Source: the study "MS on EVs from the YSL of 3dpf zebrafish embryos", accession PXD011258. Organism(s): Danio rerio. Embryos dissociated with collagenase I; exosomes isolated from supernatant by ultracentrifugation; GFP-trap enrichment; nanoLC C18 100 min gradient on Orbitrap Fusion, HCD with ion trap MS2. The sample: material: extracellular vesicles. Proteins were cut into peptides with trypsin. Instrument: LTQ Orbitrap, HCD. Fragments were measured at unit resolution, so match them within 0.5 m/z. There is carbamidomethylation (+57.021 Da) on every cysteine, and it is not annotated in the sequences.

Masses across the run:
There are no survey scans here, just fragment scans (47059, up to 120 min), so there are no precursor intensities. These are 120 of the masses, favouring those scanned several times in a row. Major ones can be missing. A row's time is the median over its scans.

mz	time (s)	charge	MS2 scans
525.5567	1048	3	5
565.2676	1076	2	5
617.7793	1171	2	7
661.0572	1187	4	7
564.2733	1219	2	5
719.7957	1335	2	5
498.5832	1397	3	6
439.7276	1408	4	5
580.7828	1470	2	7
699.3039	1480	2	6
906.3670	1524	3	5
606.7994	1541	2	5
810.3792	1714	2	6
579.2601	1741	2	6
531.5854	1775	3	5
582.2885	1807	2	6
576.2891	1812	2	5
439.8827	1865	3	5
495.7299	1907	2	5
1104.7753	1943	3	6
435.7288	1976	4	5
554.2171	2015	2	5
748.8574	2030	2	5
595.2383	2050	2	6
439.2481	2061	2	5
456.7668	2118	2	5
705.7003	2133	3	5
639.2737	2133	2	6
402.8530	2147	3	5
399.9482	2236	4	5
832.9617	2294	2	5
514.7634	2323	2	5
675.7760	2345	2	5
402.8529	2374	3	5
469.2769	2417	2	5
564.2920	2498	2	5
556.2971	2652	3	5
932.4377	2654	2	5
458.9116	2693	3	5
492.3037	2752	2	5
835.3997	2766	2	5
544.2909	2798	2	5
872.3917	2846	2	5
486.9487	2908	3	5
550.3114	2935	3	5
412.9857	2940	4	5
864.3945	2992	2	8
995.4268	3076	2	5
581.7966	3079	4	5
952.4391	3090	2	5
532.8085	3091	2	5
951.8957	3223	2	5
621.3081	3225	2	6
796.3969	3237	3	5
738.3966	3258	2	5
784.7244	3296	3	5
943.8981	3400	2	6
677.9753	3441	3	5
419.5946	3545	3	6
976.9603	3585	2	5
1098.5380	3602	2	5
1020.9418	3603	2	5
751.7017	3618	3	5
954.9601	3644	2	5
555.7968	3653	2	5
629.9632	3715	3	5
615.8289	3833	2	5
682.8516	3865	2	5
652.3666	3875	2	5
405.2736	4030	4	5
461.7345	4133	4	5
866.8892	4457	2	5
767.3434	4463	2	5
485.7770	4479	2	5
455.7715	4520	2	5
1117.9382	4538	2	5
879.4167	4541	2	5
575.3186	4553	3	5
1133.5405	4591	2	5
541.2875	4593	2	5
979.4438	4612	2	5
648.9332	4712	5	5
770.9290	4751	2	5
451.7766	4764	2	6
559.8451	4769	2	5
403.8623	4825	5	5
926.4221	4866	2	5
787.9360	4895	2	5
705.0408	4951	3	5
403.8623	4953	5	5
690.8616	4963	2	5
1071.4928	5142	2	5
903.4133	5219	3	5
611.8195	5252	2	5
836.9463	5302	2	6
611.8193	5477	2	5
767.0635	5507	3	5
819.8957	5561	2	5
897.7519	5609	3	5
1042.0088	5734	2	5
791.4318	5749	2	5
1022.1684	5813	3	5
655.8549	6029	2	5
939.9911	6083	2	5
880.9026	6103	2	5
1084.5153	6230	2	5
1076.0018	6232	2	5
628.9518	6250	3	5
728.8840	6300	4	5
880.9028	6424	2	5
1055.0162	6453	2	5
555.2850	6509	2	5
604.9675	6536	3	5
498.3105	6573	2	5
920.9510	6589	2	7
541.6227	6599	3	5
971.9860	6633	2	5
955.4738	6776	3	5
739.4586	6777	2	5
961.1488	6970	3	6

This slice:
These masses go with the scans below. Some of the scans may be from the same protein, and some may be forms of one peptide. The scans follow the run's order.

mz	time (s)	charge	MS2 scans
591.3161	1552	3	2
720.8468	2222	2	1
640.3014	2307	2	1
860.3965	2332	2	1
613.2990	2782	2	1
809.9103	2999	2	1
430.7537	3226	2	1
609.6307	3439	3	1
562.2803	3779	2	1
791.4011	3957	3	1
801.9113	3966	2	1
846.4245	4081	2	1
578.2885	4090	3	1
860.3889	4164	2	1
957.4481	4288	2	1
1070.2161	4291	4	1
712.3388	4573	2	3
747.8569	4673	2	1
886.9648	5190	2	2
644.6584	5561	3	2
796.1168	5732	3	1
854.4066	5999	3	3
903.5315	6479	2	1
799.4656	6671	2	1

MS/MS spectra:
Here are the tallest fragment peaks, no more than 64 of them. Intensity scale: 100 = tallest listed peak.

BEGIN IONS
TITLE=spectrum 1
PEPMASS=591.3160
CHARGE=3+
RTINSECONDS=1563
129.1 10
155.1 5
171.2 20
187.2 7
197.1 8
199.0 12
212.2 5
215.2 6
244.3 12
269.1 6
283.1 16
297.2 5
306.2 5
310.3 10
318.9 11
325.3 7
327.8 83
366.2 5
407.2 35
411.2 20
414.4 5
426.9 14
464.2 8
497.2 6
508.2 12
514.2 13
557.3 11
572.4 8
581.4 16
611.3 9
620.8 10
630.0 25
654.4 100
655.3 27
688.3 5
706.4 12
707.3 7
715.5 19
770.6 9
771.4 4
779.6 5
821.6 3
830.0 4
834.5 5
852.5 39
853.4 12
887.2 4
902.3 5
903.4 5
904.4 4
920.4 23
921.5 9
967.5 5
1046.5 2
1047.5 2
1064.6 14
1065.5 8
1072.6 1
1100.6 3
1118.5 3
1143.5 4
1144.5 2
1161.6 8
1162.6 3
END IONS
Peak labels:
ion	m/z
y2	244.3
y6	557.3
y7	654.4
y7^2+	327.8
y9	852.5
y9^2+	426.9
y10	967.5
y11	1064.6
y12	1161.6
y12^2+	581.4
y13^2+	630.0
y16^2+	715.5
y17^2+	779.6
y18^2+	830.0
b2	215.2
b6	514.2
b7	611.3
b10	920.4
b12	1118.5
y1-H2O	129.1
y9-H2O	834.5
y11-H2O	1046.5
y11-NH3	1047.5
y12-H2O^2+	572.4
y13-H2O^2+	620.8
y16-H2O^2+	706.4
y17-H2O^2+	770.6
b2-H2O	197.1
b6-NH3	497.2
y7 M+1	655.3
y9 M+1	853.4
b10 M+1	921.5
y11 M+1	1065.5
y12 M+1	1162.6
Candidates, best first:
1) LTQGGGPPPDPTPGGAKPK [confident]
Source protein: Reticulon (rtn2a, A0A8M2B4B6)

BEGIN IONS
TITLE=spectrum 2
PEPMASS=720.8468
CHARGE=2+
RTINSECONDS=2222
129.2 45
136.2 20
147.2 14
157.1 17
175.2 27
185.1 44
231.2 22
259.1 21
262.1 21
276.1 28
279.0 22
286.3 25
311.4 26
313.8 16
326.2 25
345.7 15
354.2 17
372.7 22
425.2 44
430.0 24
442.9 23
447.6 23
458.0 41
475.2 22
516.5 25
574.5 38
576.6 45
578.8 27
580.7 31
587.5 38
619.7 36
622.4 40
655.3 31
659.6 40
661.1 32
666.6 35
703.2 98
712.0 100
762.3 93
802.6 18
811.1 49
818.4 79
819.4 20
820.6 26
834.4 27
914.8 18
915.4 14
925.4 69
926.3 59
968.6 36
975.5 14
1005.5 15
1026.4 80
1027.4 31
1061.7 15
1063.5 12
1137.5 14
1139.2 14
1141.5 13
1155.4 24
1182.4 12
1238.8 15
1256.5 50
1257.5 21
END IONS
Peak labels:
ion	m/z
y2	276.1
y6	661.1
y7	762.3
y8	925.4
y9	1026.4
y10	1155.4
y11	1256.5
b2	185.1
b3	286.3
y1-H2O	129.2
y2-NH3	259.1
a2	157.1
y10-H2O or a11	1137.5
parent-H2O^2+	712.0
y9 M+1	1027.4
y11 M+1	1257.5
Candidates, best first:
1) LATETYTDVNGEK [confident]
Source protein: Myoferlin isoform X1 (myof, A0AB32U070)

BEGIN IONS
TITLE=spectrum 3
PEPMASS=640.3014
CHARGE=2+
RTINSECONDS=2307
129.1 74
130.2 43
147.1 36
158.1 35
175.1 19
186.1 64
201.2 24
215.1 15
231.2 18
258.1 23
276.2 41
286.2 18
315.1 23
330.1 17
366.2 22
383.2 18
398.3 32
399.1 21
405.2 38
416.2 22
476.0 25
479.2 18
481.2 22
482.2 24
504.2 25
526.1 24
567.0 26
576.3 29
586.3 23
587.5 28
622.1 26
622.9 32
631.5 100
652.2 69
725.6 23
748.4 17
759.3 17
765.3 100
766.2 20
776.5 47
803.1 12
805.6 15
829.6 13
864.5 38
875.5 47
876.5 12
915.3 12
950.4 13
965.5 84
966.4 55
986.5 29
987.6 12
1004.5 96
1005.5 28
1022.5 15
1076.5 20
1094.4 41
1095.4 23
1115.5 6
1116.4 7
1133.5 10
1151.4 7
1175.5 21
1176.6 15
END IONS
Peak labels:
ion	m/z
y1	175.1
y2	276.2
y3	405.2
y5	652.2
y6	765.3
y6^2+	383.2
y7	864.5
y8	965.5
y9	1094.4
b2	186.1
b3	315.1
b4	416.2
b8	875.5
b9	1004.5
b4-H2O	398.3
b9-H2O	986.5
a2	158.1
parent-H2O^2+	631.5
y6 M+1	766.2
b8 M+1	876.5
y8 M+1	966.4
b9-H2O M+1	987.6
b9 M+1	1005.5
y9 M+1	1095.4
Candidates, best first:
1) NAETVLCSETR [confident]
Source protein: Piwi-like protein 1 (piwil1, Q8UVX0)

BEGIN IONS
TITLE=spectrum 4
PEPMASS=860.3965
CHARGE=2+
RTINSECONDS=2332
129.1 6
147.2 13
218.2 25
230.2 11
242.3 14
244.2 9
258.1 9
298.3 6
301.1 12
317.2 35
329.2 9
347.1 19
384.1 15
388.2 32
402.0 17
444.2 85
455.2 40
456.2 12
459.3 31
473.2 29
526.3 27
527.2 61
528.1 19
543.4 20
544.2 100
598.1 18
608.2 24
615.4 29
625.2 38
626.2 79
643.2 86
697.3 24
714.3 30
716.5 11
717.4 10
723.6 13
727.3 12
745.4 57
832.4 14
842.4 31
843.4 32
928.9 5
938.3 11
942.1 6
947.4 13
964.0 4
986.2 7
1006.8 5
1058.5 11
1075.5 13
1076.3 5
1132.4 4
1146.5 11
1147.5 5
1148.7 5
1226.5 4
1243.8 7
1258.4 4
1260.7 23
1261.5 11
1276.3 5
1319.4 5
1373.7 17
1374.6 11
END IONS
Peak labels:
ion	m/z
y1	147.2
y2	218.2
y4	444.2
y5	543.4
y7	717.4
y8	832.4
y9	947.4
y10	1075.5
y11	1146.5
y12	1260.7
y13	1373.7
y1-H2O	129.1
y5-NH3	526.3
y10-NH3	1058.5
a7	745.4
b3-H2O or y3-H2O	329.2
b3 or y3	347.1
y10 M+1	1076.3
y11 M+1	1147.5
y12 M+1	1261.5
y13 M+1	1374.6
Candidates, best first:
1) MSQLNAQDDSSVPEAK [confident]
Source protein: Amino acid transporter (slc1a5, D7RVS2)

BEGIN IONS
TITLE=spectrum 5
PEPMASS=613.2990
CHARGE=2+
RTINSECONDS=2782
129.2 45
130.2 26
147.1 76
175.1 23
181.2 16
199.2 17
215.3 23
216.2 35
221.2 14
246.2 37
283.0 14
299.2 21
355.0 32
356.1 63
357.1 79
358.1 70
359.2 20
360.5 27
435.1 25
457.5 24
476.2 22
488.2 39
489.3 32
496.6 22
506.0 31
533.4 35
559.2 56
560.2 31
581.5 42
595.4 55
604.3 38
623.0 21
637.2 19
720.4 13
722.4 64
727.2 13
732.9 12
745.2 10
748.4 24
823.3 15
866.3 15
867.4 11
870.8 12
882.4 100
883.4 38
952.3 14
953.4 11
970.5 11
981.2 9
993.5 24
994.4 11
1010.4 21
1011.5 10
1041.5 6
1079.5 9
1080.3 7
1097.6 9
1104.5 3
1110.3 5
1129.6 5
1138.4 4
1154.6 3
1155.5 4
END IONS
Peak labels:
ion	m/z
y1	147.1
y2	246.2
y4	488.2
y5	559.2
y6	722.4
y7	882.4
y8	1010.4
y8^2+	506.0
y9	1097.6
y10	1154.6
b3	216.2
b10	1079.5
y8-NH3	993.5
b7-H2O	720.4
a5	476.2
b2 or y1-H2O	129.2
parent-H2O^2+	604.3
y7 M+1	883.4
y8-NH3 M+1	994.4
y8 M+1	1011.5
b10 M+1	1080.3
Candidates, best first:
1) AGSQCYAELVK [confident]
Source protein: Cation/H+ exchanger protein 1 (cax1, Q5RH62)

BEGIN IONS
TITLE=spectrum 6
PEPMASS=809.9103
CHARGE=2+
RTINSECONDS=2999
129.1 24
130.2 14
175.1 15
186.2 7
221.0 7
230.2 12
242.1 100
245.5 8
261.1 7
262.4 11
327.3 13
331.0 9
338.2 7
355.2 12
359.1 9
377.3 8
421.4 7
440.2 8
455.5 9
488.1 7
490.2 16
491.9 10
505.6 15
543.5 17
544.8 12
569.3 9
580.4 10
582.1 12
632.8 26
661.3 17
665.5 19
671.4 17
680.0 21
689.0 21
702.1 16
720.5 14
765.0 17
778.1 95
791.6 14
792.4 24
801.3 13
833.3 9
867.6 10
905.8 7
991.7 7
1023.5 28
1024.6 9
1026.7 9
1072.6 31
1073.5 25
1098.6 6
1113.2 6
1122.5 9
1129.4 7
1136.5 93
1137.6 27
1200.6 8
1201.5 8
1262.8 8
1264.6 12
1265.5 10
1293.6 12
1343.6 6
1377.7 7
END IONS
Peak labels:
ion	m/z
y1	175.1
y4	490.2
y10	1136.5
y10^2+	569.3
y11	1264.6
y11^2+	632.8
y12	1377.7
b2	242.1
b3	355.2
b5	580.4
b3-NH3	338.2
a3	327.3
a11	1200.6
y10 M+1	1137.6
y11 M+1	1265.5
Candidates, best first:
1) (ac)-AQIKPTM(ox)SVDVESR [confident]
Source protein: Cation/H+ exchanger protein 1 (cax1, Q5RH62)

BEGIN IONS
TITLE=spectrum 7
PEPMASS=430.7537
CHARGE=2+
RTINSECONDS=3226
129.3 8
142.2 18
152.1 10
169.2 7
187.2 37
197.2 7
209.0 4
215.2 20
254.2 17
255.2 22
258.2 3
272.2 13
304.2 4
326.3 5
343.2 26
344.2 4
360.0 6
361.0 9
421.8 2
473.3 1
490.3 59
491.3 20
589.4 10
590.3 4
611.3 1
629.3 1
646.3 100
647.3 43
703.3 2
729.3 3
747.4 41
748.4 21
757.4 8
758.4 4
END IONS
Peak labels: none made
Candidates, best first: unknown

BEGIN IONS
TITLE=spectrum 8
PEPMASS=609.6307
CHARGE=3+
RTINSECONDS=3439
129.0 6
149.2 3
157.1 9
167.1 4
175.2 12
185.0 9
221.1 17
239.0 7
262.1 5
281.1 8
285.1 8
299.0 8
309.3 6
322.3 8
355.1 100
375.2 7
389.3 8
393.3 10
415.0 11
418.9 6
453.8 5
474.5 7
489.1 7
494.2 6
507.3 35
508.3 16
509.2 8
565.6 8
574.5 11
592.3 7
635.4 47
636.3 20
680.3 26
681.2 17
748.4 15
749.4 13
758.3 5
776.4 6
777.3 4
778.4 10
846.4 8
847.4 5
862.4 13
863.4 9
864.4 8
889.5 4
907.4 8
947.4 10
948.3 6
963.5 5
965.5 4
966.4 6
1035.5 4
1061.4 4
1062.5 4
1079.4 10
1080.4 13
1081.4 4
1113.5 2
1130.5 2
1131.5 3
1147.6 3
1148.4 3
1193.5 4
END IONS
Peak labels:
ion	m/z
y1	175.2
y2	322.3
y3	393.3
y4	507.3
y5	635.4
y6	748.4
y7	862.4
y8	963.5
y10	1147.6
y10^2+	574.5
b2	185.0
b5	494.2
b7	680.3
b8^2+	389.3
b10	965.5
b11	1079.4
y10-NH3	1130.5
b2-H2O	167.1
b9-H2O	846.4
b10-H2O	947.4
b11-NH3	1062.5
a2 or y1-H2O	157.1
y5 M+1	636.3
b9-H2O M+1	847.4
y7 M+1	863.4
b10-H2O M+1	948.3
Candidates, best first:
1) SPGDHSVPSTNLQNAFR [confident]
Source protein: FACT complex subunit (supt16h, A5A4L9)

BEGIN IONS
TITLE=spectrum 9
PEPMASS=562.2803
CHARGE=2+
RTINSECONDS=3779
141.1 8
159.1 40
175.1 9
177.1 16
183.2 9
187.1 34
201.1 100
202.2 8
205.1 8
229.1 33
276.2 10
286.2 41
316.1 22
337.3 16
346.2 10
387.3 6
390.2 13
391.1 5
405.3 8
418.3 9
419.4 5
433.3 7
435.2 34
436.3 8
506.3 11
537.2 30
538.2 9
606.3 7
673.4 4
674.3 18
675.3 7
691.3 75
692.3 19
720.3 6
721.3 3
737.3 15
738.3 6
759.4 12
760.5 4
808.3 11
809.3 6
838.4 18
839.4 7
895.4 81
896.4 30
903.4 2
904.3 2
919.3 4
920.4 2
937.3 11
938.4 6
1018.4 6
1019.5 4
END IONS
Peak labels:
ion	m/z
y1	175.1
y3	435.2
y4	506.3
y6	691.3
y6^2+	346.2
y7	838.4
y8	895.4
b2	229.1
b3	286.2
b4	433.3
y3-NH3	418.3
y6-H2O	673.4
y6-NH3	674.3
a2	201.1
a4	405.3
y3 M+1	436.3
y6-NH3 M+1	675.3
y6 M+1	692.3
y7 M+1	839.4
y8 M+1	896.4
Candidates, best first:
1) DLGFQGAPYR [confident]
Source protein: FACT complex subunit (supt16h, A5A4L9)

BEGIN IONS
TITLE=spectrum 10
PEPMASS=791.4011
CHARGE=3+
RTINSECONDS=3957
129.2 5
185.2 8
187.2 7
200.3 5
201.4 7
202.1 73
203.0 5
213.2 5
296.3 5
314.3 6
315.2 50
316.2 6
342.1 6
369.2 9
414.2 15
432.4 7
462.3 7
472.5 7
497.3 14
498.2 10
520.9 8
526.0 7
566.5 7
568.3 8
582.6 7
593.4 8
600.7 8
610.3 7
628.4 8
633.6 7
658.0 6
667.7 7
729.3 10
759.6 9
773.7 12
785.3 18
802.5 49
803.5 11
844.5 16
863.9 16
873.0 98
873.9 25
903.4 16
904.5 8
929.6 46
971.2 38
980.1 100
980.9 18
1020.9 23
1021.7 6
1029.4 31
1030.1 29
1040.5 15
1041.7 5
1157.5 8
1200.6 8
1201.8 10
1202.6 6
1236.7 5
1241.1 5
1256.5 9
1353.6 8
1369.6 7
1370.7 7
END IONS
Peak labels:
ion	m/z
y8	802.5
y9	903.4
y10	1040.5
y10^2+	520.9
y11	1200.6
y11^2+	600.7
y14^2+	729.3
y16^2+	844.5
y17^2+	873.0
y18^2+	929.6
y19^2+	980.1
y20^2+	1029.4
b2	202.1
b3	315.2
b4	414.2
b6	628.4
y17-H2O^2+	863.9
y19-H2O^2+	971.2
b5-H2O	497.3
b6-H2O	610.3
y8 M+1	803.5
y9 M+1	904.5
y10 M+1	1041.7
Candidates, best first:
1) SNIVTIGTEGSICHTPVTTGTAR [confident]
Source protein: Extracellular matrix organizing protein FRAS1 isoform X1 (fras1, A0A0R4IQJ3)

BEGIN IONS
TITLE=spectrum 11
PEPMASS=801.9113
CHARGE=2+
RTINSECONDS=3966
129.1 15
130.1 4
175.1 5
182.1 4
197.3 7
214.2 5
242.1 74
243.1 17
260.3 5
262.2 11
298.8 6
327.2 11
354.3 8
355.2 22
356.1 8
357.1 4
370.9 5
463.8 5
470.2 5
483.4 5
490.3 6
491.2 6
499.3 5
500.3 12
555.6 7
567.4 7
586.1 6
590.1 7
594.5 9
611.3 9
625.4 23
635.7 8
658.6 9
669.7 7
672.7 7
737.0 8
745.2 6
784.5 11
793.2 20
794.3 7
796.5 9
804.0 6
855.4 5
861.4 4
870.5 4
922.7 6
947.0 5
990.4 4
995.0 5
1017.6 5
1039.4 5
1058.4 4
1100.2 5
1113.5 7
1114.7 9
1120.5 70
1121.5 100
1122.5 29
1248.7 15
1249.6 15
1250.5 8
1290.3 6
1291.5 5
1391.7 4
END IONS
Relative to scan 6, this peptide measures about 16.00 Da lighter. Recurring here: that scan's b2, b3, y1 and y4. Moved by the same mass: scan 6's y10 to 1120.5, y11 to 1248.7.
Peak labels:
ion	m/z
y1	175.1
y2	262.2
y4	490.3
y10	1120.5
y11	1248.7
b2	242.1
b3	355.2
b4	483.4
b10	1113.5
a2	214.2
a3	327.2
a7	784.5
parent-H2O^2+	793.2
Candidates, best first:
1) (ac)-AQIKPTMSVDVESR [confident]
Source protein: Cation/H+ exchanger protein 1 (cax1, Q5RH62)

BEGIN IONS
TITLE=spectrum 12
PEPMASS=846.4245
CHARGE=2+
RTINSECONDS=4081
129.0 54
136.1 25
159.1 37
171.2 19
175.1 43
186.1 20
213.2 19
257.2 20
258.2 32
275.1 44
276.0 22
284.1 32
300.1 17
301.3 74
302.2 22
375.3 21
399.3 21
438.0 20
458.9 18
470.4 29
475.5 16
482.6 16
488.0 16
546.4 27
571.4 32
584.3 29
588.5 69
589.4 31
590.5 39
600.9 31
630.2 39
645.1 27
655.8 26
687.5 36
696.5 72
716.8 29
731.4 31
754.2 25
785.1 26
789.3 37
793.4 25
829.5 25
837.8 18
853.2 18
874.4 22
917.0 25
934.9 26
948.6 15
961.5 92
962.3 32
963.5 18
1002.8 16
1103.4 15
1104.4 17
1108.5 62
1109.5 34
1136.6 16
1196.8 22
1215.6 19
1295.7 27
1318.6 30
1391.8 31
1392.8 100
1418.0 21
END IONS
Peak labels:
ion	m/z
y2	275.1
y4	475.5
y8	874.4
y8^2+	438.0
y9	961.5
y10	1108.5
y12	1391.8
y12^2+	696.5
y13^2+	754.2
b2	186.1
b3	301.3
b5	584.3
b6	731.4
b10	1103.4
b12	1318.6
y1-H2O	129.0
y2-H2O	257.2
b3-NH3	284.1
imm W	159.1
y9 M+1	962.3
y10 M+1	1109.5
Candidates, best first:
1) GKDPWFSDAVNTVQK [confident]
Source protein: Solute carrier family 3 member 2b isoform X1 (slc3a2b, A0ACD6B586)

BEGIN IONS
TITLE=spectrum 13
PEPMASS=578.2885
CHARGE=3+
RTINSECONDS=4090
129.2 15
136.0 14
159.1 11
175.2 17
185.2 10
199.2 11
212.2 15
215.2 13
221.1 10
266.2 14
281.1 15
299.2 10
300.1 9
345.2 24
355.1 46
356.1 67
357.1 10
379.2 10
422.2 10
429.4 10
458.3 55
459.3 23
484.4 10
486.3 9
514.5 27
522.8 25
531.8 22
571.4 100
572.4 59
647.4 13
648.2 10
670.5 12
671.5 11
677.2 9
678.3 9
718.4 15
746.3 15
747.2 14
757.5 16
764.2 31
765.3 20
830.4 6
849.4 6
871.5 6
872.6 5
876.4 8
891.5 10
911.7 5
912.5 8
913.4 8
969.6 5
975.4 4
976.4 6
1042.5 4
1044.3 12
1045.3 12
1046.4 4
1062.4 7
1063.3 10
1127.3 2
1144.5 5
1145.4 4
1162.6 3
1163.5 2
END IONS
Peak labels:
ion	m/z
y1	175.2
y3	345.2
y4	458.3
y5	571.4
y6	670.5
y7	757.5
y7^2+	379.2
y8	871.5
b5	677.2
b6	764.2
b8	975.4
b9	1062.4
b9^2+	531.8
b6-H2O	746.3
b7-H2O^2+	422.2
b9-H2O^2+	522.8
b10-NH3	1144.5
imm Y	136.0
y4 M+1	459.3
b6 M+1	765.3
b10-NH3 M+1	1145.4
Candidates, best first:
1) DTHCYSPNSVLIVAR as its M+1 isotope [confident]
Source protein: Si:ch211-250e5.16 protein (si:ch211-250e5.16, A7E2K6)

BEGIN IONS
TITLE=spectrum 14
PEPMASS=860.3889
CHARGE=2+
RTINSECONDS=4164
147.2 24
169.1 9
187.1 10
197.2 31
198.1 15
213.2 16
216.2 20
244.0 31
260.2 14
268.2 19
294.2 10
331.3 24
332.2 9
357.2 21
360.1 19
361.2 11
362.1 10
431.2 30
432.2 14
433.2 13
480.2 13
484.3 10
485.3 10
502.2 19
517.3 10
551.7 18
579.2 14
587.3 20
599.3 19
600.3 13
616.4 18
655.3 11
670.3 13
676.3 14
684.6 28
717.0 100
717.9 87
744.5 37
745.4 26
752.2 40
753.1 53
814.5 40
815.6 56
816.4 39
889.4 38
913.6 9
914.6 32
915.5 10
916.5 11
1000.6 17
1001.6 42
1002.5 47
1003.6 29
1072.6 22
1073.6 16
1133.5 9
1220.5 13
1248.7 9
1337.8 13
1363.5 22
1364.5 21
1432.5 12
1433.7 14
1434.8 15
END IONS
Peak labels:
ion	m/z
y1	147.2
y2	294.2
y4	480.2
y5	579.2
y8	889.4
y10	1133.5
y11	1248.7
y12	1363.5
b2	244.0
b3	357.2
b5	587.3
a2	216.2
y12 M+1	1364.5
Candidates, best first:
1) NEIDDEDPNVVGEFK [probable]
Source protein: Myoferlin isoform X1 (myof, A0AB32U070)

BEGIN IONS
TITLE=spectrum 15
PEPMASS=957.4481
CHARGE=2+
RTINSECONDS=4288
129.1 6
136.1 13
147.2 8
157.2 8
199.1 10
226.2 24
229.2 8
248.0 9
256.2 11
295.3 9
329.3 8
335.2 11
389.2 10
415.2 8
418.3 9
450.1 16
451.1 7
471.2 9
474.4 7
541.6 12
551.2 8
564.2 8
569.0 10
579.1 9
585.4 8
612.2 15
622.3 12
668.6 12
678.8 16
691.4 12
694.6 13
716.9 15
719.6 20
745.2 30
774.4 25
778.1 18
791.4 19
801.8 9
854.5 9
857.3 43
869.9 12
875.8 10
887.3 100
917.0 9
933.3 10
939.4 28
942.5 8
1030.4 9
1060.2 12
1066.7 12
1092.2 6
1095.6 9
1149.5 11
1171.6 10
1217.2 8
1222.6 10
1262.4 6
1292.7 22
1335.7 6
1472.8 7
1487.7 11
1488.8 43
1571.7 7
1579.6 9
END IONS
Peak labels:
ion	m/z
y1	147.2
y2	248.0
y4	450.1
y5	579.1
y9	1066.7
y11	1292.7
y15^2+	887.3
b2	256.2
b5	622.3
b6	719.6
b10	1222.6
b11	1335.7
b11^2+	668.6
b13	1579.6
y1-H2O	129.1
a6	691.4
y3 or b3-H2O	335.2
Candidates, best first:
1) (+26)-DNPLRPEEMNLEDSTK [probable]
Source protein: Calcium-transporting ATPase (atp2a1, Q642Z0)

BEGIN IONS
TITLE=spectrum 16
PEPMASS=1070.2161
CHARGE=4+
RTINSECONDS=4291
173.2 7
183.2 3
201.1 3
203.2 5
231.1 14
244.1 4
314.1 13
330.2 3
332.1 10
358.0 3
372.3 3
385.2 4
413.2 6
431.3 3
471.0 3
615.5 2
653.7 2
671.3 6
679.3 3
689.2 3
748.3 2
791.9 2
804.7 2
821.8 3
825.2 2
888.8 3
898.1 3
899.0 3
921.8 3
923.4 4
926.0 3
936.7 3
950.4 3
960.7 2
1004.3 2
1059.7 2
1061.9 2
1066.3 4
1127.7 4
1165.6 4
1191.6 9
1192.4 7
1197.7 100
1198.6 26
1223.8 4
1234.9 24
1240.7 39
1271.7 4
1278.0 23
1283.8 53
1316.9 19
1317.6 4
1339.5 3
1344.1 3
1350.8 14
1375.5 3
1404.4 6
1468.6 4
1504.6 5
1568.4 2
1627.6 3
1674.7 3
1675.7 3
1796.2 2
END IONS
Peak labels:
ion	m/z
y3	372.3
y5	615.5
y11	1375.5
y14	1674.7
y27^2+	1568.4
y32^3+	1240.7
b2	231.1
b3	332.1
b4	431.3
b6	689.2
b3-H2O	314.1
b4-H2O	413.2
b6-H2O	671.3
a2	203.2
y31-H2O^3+ or y31-NH3^3+	1191.6
y14 M+1	1675.7
Candidates, best first:
1) TETVEEPIEDEAEAEKEEATEDEAEVEEEEEDKDKPK [probable]
Source protein: Endoplasmin (hsp90b1, Q7T3L3)

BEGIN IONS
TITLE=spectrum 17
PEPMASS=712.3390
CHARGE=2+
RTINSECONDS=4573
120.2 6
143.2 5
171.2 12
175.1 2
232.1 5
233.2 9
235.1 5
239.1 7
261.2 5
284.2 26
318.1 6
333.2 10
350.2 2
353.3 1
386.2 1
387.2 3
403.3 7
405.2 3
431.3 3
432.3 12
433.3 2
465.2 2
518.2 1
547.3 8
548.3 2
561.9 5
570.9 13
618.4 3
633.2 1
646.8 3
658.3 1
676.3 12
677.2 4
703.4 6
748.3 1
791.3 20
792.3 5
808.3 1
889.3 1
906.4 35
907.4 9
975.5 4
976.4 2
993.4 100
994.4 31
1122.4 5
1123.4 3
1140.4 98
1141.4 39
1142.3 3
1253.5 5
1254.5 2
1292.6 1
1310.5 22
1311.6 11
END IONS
Peak labels:
ion	m/z
y1	175.1
y2	232.1
y3	333.2
y4	432.3
y5	547.3
y6	676.3
y7	791.3
y8	906.4
y9	993.4
y10	1140.4
y10^2+	570.9
y11	1253.5
y12	1310.5
b2	171.2
b3	284.2
b4	431.3
b6	633.2
b7	748.3
y6-H2O	658.3
y7-H2O^2+	387.2
y8-NH3	889.3
y10-H2O	1122.4
y10-H2O^2+	561.9
y11-H2O^2+	618.4
y12-H2O	1292.6
y12-H2O^2+	646.8
a2	143.2
a4	403.3
parent-H2O^2+	703.4
imm F	120.2
y4 M+1	433.3
y5 M+1	548.3
y6 M+1	677.2
y7 M+1	792.3
y8 M+1	907.4
y9 M+1	994.4
y10 M+1	1141.4
y11 M+1	1254.5
y12 M+1	1311.6
Candidates, best first:
1) IGIFSDDEDVTGR [confident]
Source protein: Calcium-transporting ATPase (atp2a1, Q642Z0)

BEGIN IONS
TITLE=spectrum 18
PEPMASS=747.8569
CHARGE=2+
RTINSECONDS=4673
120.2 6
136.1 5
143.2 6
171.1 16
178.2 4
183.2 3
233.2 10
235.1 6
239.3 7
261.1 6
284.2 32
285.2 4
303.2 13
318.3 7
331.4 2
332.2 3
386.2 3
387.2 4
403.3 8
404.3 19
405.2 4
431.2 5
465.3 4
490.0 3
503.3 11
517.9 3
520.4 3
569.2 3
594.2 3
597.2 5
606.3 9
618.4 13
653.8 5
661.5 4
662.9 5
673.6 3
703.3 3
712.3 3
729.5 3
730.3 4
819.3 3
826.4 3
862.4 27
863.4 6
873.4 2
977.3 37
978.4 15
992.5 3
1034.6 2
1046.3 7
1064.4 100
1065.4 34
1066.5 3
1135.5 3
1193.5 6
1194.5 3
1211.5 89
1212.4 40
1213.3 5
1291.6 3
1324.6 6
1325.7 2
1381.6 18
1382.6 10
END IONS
Relative to scan 17, this peptide measures about 71.04 Da heavier. Recurring here: scan 17's b2, b3 and b4. Moved by the same mass: that scan's y2 to 303.2 (y3 here), y3 to 404.3 (y4 here), y4 to 503.3 (y5 here), y5 to 618.4 (y6 here), y7 to 862.4 (y8 here).
Peak labels:
ion	m/z
y3	303.2
y4	404.3
y5	503.3
y6	618.4
y8	862.4
y9	977.3
y10	1064.4
y11	1211.5
y11^2+	606.3
y12	1324.6
y12^2+	662.9
y13	1381.6
b2	171.1
b3	284.2
b4	431.2
b9	992.5
y4-H2O	386.2
y4-NH3	387.2
y7-H2O	729.5
y11-H2O	1193.5
a2	143.2
a4	403.3
imm F	120.2
y4 M+1	405.2
y8 M+1	863.4
y9 M+1	978.4
y10 M+1	1065.4
y11 M+1	1212.4
y12 M+1	1325.7
y13 M+1	1382.6
Candidates, best first:
1) IGIFSDDEDVTGRA [confident]
Source protein: Calcium-transporting ATPase (atp2a1, Q642Z0)

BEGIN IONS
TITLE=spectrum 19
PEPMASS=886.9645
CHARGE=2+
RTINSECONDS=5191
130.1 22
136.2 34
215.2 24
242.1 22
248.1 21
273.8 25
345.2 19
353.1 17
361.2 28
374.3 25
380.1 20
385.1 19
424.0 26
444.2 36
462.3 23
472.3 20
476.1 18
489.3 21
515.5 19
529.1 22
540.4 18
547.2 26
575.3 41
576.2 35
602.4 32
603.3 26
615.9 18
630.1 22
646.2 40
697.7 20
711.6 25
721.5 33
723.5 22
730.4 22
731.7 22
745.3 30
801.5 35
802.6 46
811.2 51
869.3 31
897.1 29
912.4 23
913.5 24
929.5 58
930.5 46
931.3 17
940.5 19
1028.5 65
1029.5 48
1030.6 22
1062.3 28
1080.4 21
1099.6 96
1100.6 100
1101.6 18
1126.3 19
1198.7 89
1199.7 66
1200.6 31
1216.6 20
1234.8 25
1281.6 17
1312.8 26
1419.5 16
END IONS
Peak labels:
ion	m/z
y3	374.3
y4	489.3
y5	602.4
y6	730.4
y7	801.5
y8	929.5
y9	1028.5
y10	1099.6
y11	1198.7
b2	215.2
b4	462.3
b5	575.3
b7	745.3
y1-NH3	130.1
y4-NH3	472.3
y8-NH3	912.4
b4-H2O	444.2
a5	547.2
y9 M+1	1029.5
y11 M+1	1199.7
Candidates, best first:
1) VDSCIVAVQAQIDNIK [confident]
Source protein: Reticulon (rtn2a, A0A8M2B4B6)

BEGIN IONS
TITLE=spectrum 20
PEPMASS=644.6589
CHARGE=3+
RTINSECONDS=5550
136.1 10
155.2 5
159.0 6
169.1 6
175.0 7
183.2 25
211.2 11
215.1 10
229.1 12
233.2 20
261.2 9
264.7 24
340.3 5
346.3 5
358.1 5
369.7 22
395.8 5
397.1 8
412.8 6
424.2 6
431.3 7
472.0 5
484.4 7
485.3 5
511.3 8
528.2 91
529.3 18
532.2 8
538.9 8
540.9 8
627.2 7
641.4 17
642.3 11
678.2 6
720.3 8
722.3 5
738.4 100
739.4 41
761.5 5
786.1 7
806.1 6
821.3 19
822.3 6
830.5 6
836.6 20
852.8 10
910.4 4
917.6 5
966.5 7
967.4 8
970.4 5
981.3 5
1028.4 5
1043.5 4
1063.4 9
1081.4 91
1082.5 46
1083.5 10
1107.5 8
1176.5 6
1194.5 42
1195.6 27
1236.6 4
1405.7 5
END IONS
Peak labels:
ion	m/z
y1	175.0
y3	431.3
y4	528.2
y4^2+	264.7
y5	641.4
y6	738.4
y6^2+	369.7
y13^2+	786.1
y14^2+	836.6
b2	261.2
b9	1081.4
b10	1194.5
y4-NH3	511.3
y6-H2O	720.3
b9-H2O	1063.4
b10-H2O	1176.5
a2	233.2
b9-H2O^2+ or y9-H2O^2+	532.2
y4 M+1	529.3
y6 M+1	739.4
b9 M+1	1082.5
b10 M+1	1195.6
Candidates, best first:
1) (ac)-AFTGREFDDLPLPQQR [probable]
Source protein: Calcium-transporting ATPase (atp2a1, Q642Z0)

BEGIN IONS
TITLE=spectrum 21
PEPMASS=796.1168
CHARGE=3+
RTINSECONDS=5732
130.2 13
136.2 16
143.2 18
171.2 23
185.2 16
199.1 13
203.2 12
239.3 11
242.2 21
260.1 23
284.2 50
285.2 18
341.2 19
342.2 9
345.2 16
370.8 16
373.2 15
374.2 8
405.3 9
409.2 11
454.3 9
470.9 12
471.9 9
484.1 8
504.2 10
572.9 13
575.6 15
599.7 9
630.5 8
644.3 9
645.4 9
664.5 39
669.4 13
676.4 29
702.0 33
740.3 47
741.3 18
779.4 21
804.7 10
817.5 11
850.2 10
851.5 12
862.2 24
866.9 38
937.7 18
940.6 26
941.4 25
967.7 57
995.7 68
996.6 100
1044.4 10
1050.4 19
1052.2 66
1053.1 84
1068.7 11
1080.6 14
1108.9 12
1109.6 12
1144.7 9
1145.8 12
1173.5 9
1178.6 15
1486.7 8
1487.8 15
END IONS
Peak labels:
ion	m/z
y2	260.1
y3	373.2
y8	940.6
y8^2+	470.9
y9	1068.7
y13	1486.7
y15^2+	862.2
y18^2+	995.7
y19^2+	1052.2
y19^3+	702.0
y20^2+	1108.9
b2	171.2
b3	284.2
b5	454.3
b7	664.5
y2-H2O	242.2
a2	143.2
Candidates, best first:
1) GLIIGPIHVSSEDKPNELNLIK [probable]
Source protein: Solute carrier family 3 member 2b isoform X1 (slc3a2b, A0ACD6B586)

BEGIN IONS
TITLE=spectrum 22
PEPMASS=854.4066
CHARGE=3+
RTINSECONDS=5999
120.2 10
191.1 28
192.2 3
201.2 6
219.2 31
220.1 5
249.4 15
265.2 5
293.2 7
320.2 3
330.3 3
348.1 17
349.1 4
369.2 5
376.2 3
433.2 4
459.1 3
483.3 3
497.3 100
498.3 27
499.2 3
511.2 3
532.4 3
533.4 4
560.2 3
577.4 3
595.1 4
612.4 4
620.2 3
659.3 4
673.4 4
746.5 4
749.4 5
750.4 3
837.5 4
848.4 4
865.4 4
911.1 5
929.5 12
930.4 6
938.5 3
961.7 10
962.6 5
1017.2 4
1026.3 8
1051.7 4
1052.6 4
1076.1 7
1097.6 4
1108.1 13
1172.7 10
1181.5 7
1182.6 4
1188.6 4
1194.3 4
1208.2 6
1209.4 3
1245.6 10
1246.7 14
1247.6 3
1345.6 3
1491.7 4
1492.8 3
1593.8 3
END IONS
Peak labels:
ion	m/z
y4	497.3
y4^2+	249.4
y5	612.4
y8	929.5
y10	1188.6
y11	1245.6
y13	1491.7
y13^2+	746.5
y16^2+	911.1
y17^2+	961.7
y18^2+	1026.3
b2	219.2
b3	348.1
b4	511.2
a2	191.1
a3	320.2
a4	483.3
imm F	120.2
y4 M+1	498.3
y8 M+1	930.4
y13 M+1	1492.8
Candidates, best first:
1) FAEYETDLTFVGCVGM(ox)LDPPRK [confident]
Source protein: Calcium-transporting ATPase (atp2a1, Q642Z0)

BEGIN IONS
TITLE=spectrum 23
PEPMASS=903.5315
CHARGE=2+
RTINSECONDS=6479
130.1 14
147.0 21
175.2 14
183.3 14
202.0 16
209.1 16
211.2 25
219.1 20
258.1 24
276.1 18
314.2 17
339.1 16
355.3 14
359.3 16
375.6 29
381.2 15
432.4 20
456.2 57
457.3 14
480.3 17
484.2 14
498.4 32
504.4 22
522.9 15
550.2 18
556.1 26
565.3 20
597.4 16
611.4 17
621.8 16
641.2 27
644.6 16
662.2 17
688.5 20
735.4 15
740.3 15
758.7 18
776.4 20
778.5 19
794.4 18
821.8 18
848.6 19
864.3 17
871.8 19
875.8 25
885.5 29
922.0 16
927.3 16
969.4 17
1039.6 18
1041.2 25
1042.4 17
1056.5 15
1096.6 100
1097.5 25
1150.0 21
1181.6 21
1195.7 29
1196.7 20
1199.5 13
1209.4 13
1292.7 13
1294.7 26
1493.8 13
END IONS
Peak labels:
ion	m/z
y1	147.0
y3	359.3
y4	456.2
y9	1039.6
y10	1096.6
y11	1195.7
y12	1294.7
b2	211.2
b6	611.4
a2	183.3
a5	484.2
y4 M+1	457.3
y10 M+1	1097.5
y11 M+1	1196.7
Candidates, best first:
1) LPVTTVVGCPINVPLVK [confident]
Source protein: Acyltransferase (mogat3b, A2BHM7)

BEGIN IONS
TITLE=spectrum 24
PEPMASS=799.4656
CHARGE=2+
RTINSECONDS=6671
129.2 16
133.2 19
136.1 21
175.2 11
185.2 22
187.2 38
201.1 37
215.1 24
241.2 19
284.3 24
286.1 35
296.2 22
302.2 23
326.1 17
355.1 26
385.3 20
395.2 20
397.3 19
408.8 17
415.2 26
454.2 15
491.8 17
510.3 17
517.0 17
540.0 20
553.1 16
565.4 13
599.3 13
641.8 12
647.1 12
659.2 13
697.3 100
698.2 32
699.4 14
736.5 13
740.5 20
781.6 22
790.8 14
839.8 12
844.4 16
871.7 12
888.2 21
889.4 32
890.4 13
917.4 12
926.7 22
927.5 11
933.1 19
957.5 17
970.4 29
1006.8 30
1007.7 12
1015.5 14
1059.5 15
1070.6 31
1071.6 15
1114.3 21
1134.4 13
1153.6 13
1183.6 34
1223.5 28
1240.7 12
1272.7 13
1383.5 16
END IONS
Peak labels:
ion	m/z
y6	697.3
y7	844.4
y8	957.5
y9	1070.6
y10	1183.6
y12	1383.5
b2	215.1
b3	302.2
b4	415.2
b4-H2O	397.3
b5-H2O	510.3
b7-H2O	736.5
a2	187.2
y6 M+1	698.2
y9 M+1	1071.6
Candidates, best first:
1) TLSLILLM(ox)PPEQVK [confident]
Source protein: Cation/H+ exchanger protein 1 (cax1, Q5RH62)

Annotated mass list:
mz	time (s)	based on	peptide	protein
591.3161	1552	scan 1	LTQGGGPPPDPTPGGAKPK	rtn2a
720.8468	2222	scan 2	LATETYTDVNGEK	myof
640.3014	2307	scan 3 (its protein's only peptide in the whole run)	NAETVLCSETR	piwil1 (rests on one peptide)
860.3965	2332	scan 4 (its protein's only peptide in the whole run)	MSQLNAQDDSSVPEAK	slc1a5 (rests on one peptide)
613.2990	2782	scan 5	AGSQCYAELVK	cax1
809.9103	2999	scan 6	(ac)-AQIKPTM(ox)SVDVESR	cax1
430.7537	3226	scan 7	unknown	-
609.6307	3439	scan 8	SPGDHSVPSTNLQNAFR	supt16h
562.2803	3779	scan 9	DLGFQGAPYR	supt16h
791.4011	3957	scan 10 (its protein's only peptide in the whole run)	SNIVTIGTEGSICHTPVTTGTAR	fras1 (rests on one peptide)
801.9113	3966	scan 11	(ac)-AQIKPTMSVDVESR	cax1
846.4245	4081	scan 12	GKDPWFSDAVNTVQK	slc3a2b
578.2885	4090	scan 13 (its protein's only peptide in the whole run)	DTHCYSPNSVLIVAR as its M+1 isotope	si:ch211-250e5.16 (rests on one peptide)
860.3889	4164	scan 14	NEIDDEDPNVVGEFK	myof
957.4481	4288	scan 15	(+26)-DNPLRPEEMNLEDSTK	atp2a1
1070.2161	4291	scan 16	TETVEEPIEDEAEAEKEEATEDEAEVEEEEEDKDKPK	hsp90b1
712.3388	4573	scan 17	IGIFSDDEDVTGR	atp2a1
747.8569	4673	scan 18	IGIFSDDEDVTGRA	atp2a1
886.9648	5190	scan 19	VDSCIVAVQAQIDNIK	rtn2a
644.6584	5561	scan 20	(ac)-AFTGREFDDLPLPQQR	atp2a1
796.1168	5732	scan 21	GLIIGPIHVSSEDKPNELNLIK	slc3a2b
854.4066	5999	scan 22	FAEYETDLTFVGCVGM(ox)LDPPRK	atp2a1
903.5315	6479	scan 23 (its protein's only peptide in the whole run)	LPVTTVVGCPINVPLVK	mogat3b (rests on one peptide)
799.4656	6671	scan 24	TLSLILLM(ox)PPEQVK	cax1

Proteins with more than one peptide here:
- Scans 1 and 19: 2 peptides of Reticulon (rtn2a, A0A8M2B4B6). These scans cover residues 410-425 and 431-449 of its 451 residues.
- Scans 2 and 14: 2 peptides of Myoferlin isoform X1 (myof, A0AB32U070). These scans cover residues 936-948 and 1487-1501 of its 2040 residues.
- Scans 5, 6, 11 and 24: 3 peptides of Cation/H+ exchanger protein 1 (cax1, Q5RH62). These scans cover residues 2-15, 311-324 and 447-457 of its 764 residues.
- Scans 8 and 9: 2 peptides of FACT complex subunit (supt16h, A5A4L9). These scans cover residues 608-624 and 804-813 of its 1033 residues.
- Scans 12 and 21: 2 peptides of Solute carrier family 3 member 2b isoform X1 (slc3a2b, A0ACD6B586). These scans cover residues 151-172 and 207-221 of its 504 residues.
- Scans 15, 17, 18, 20 and 22: 5 peptides of Calcium-transporting ATPase (atp2a1, Q642Z0). These scans cover residues 568-605 and 639-667 of its 994 residues.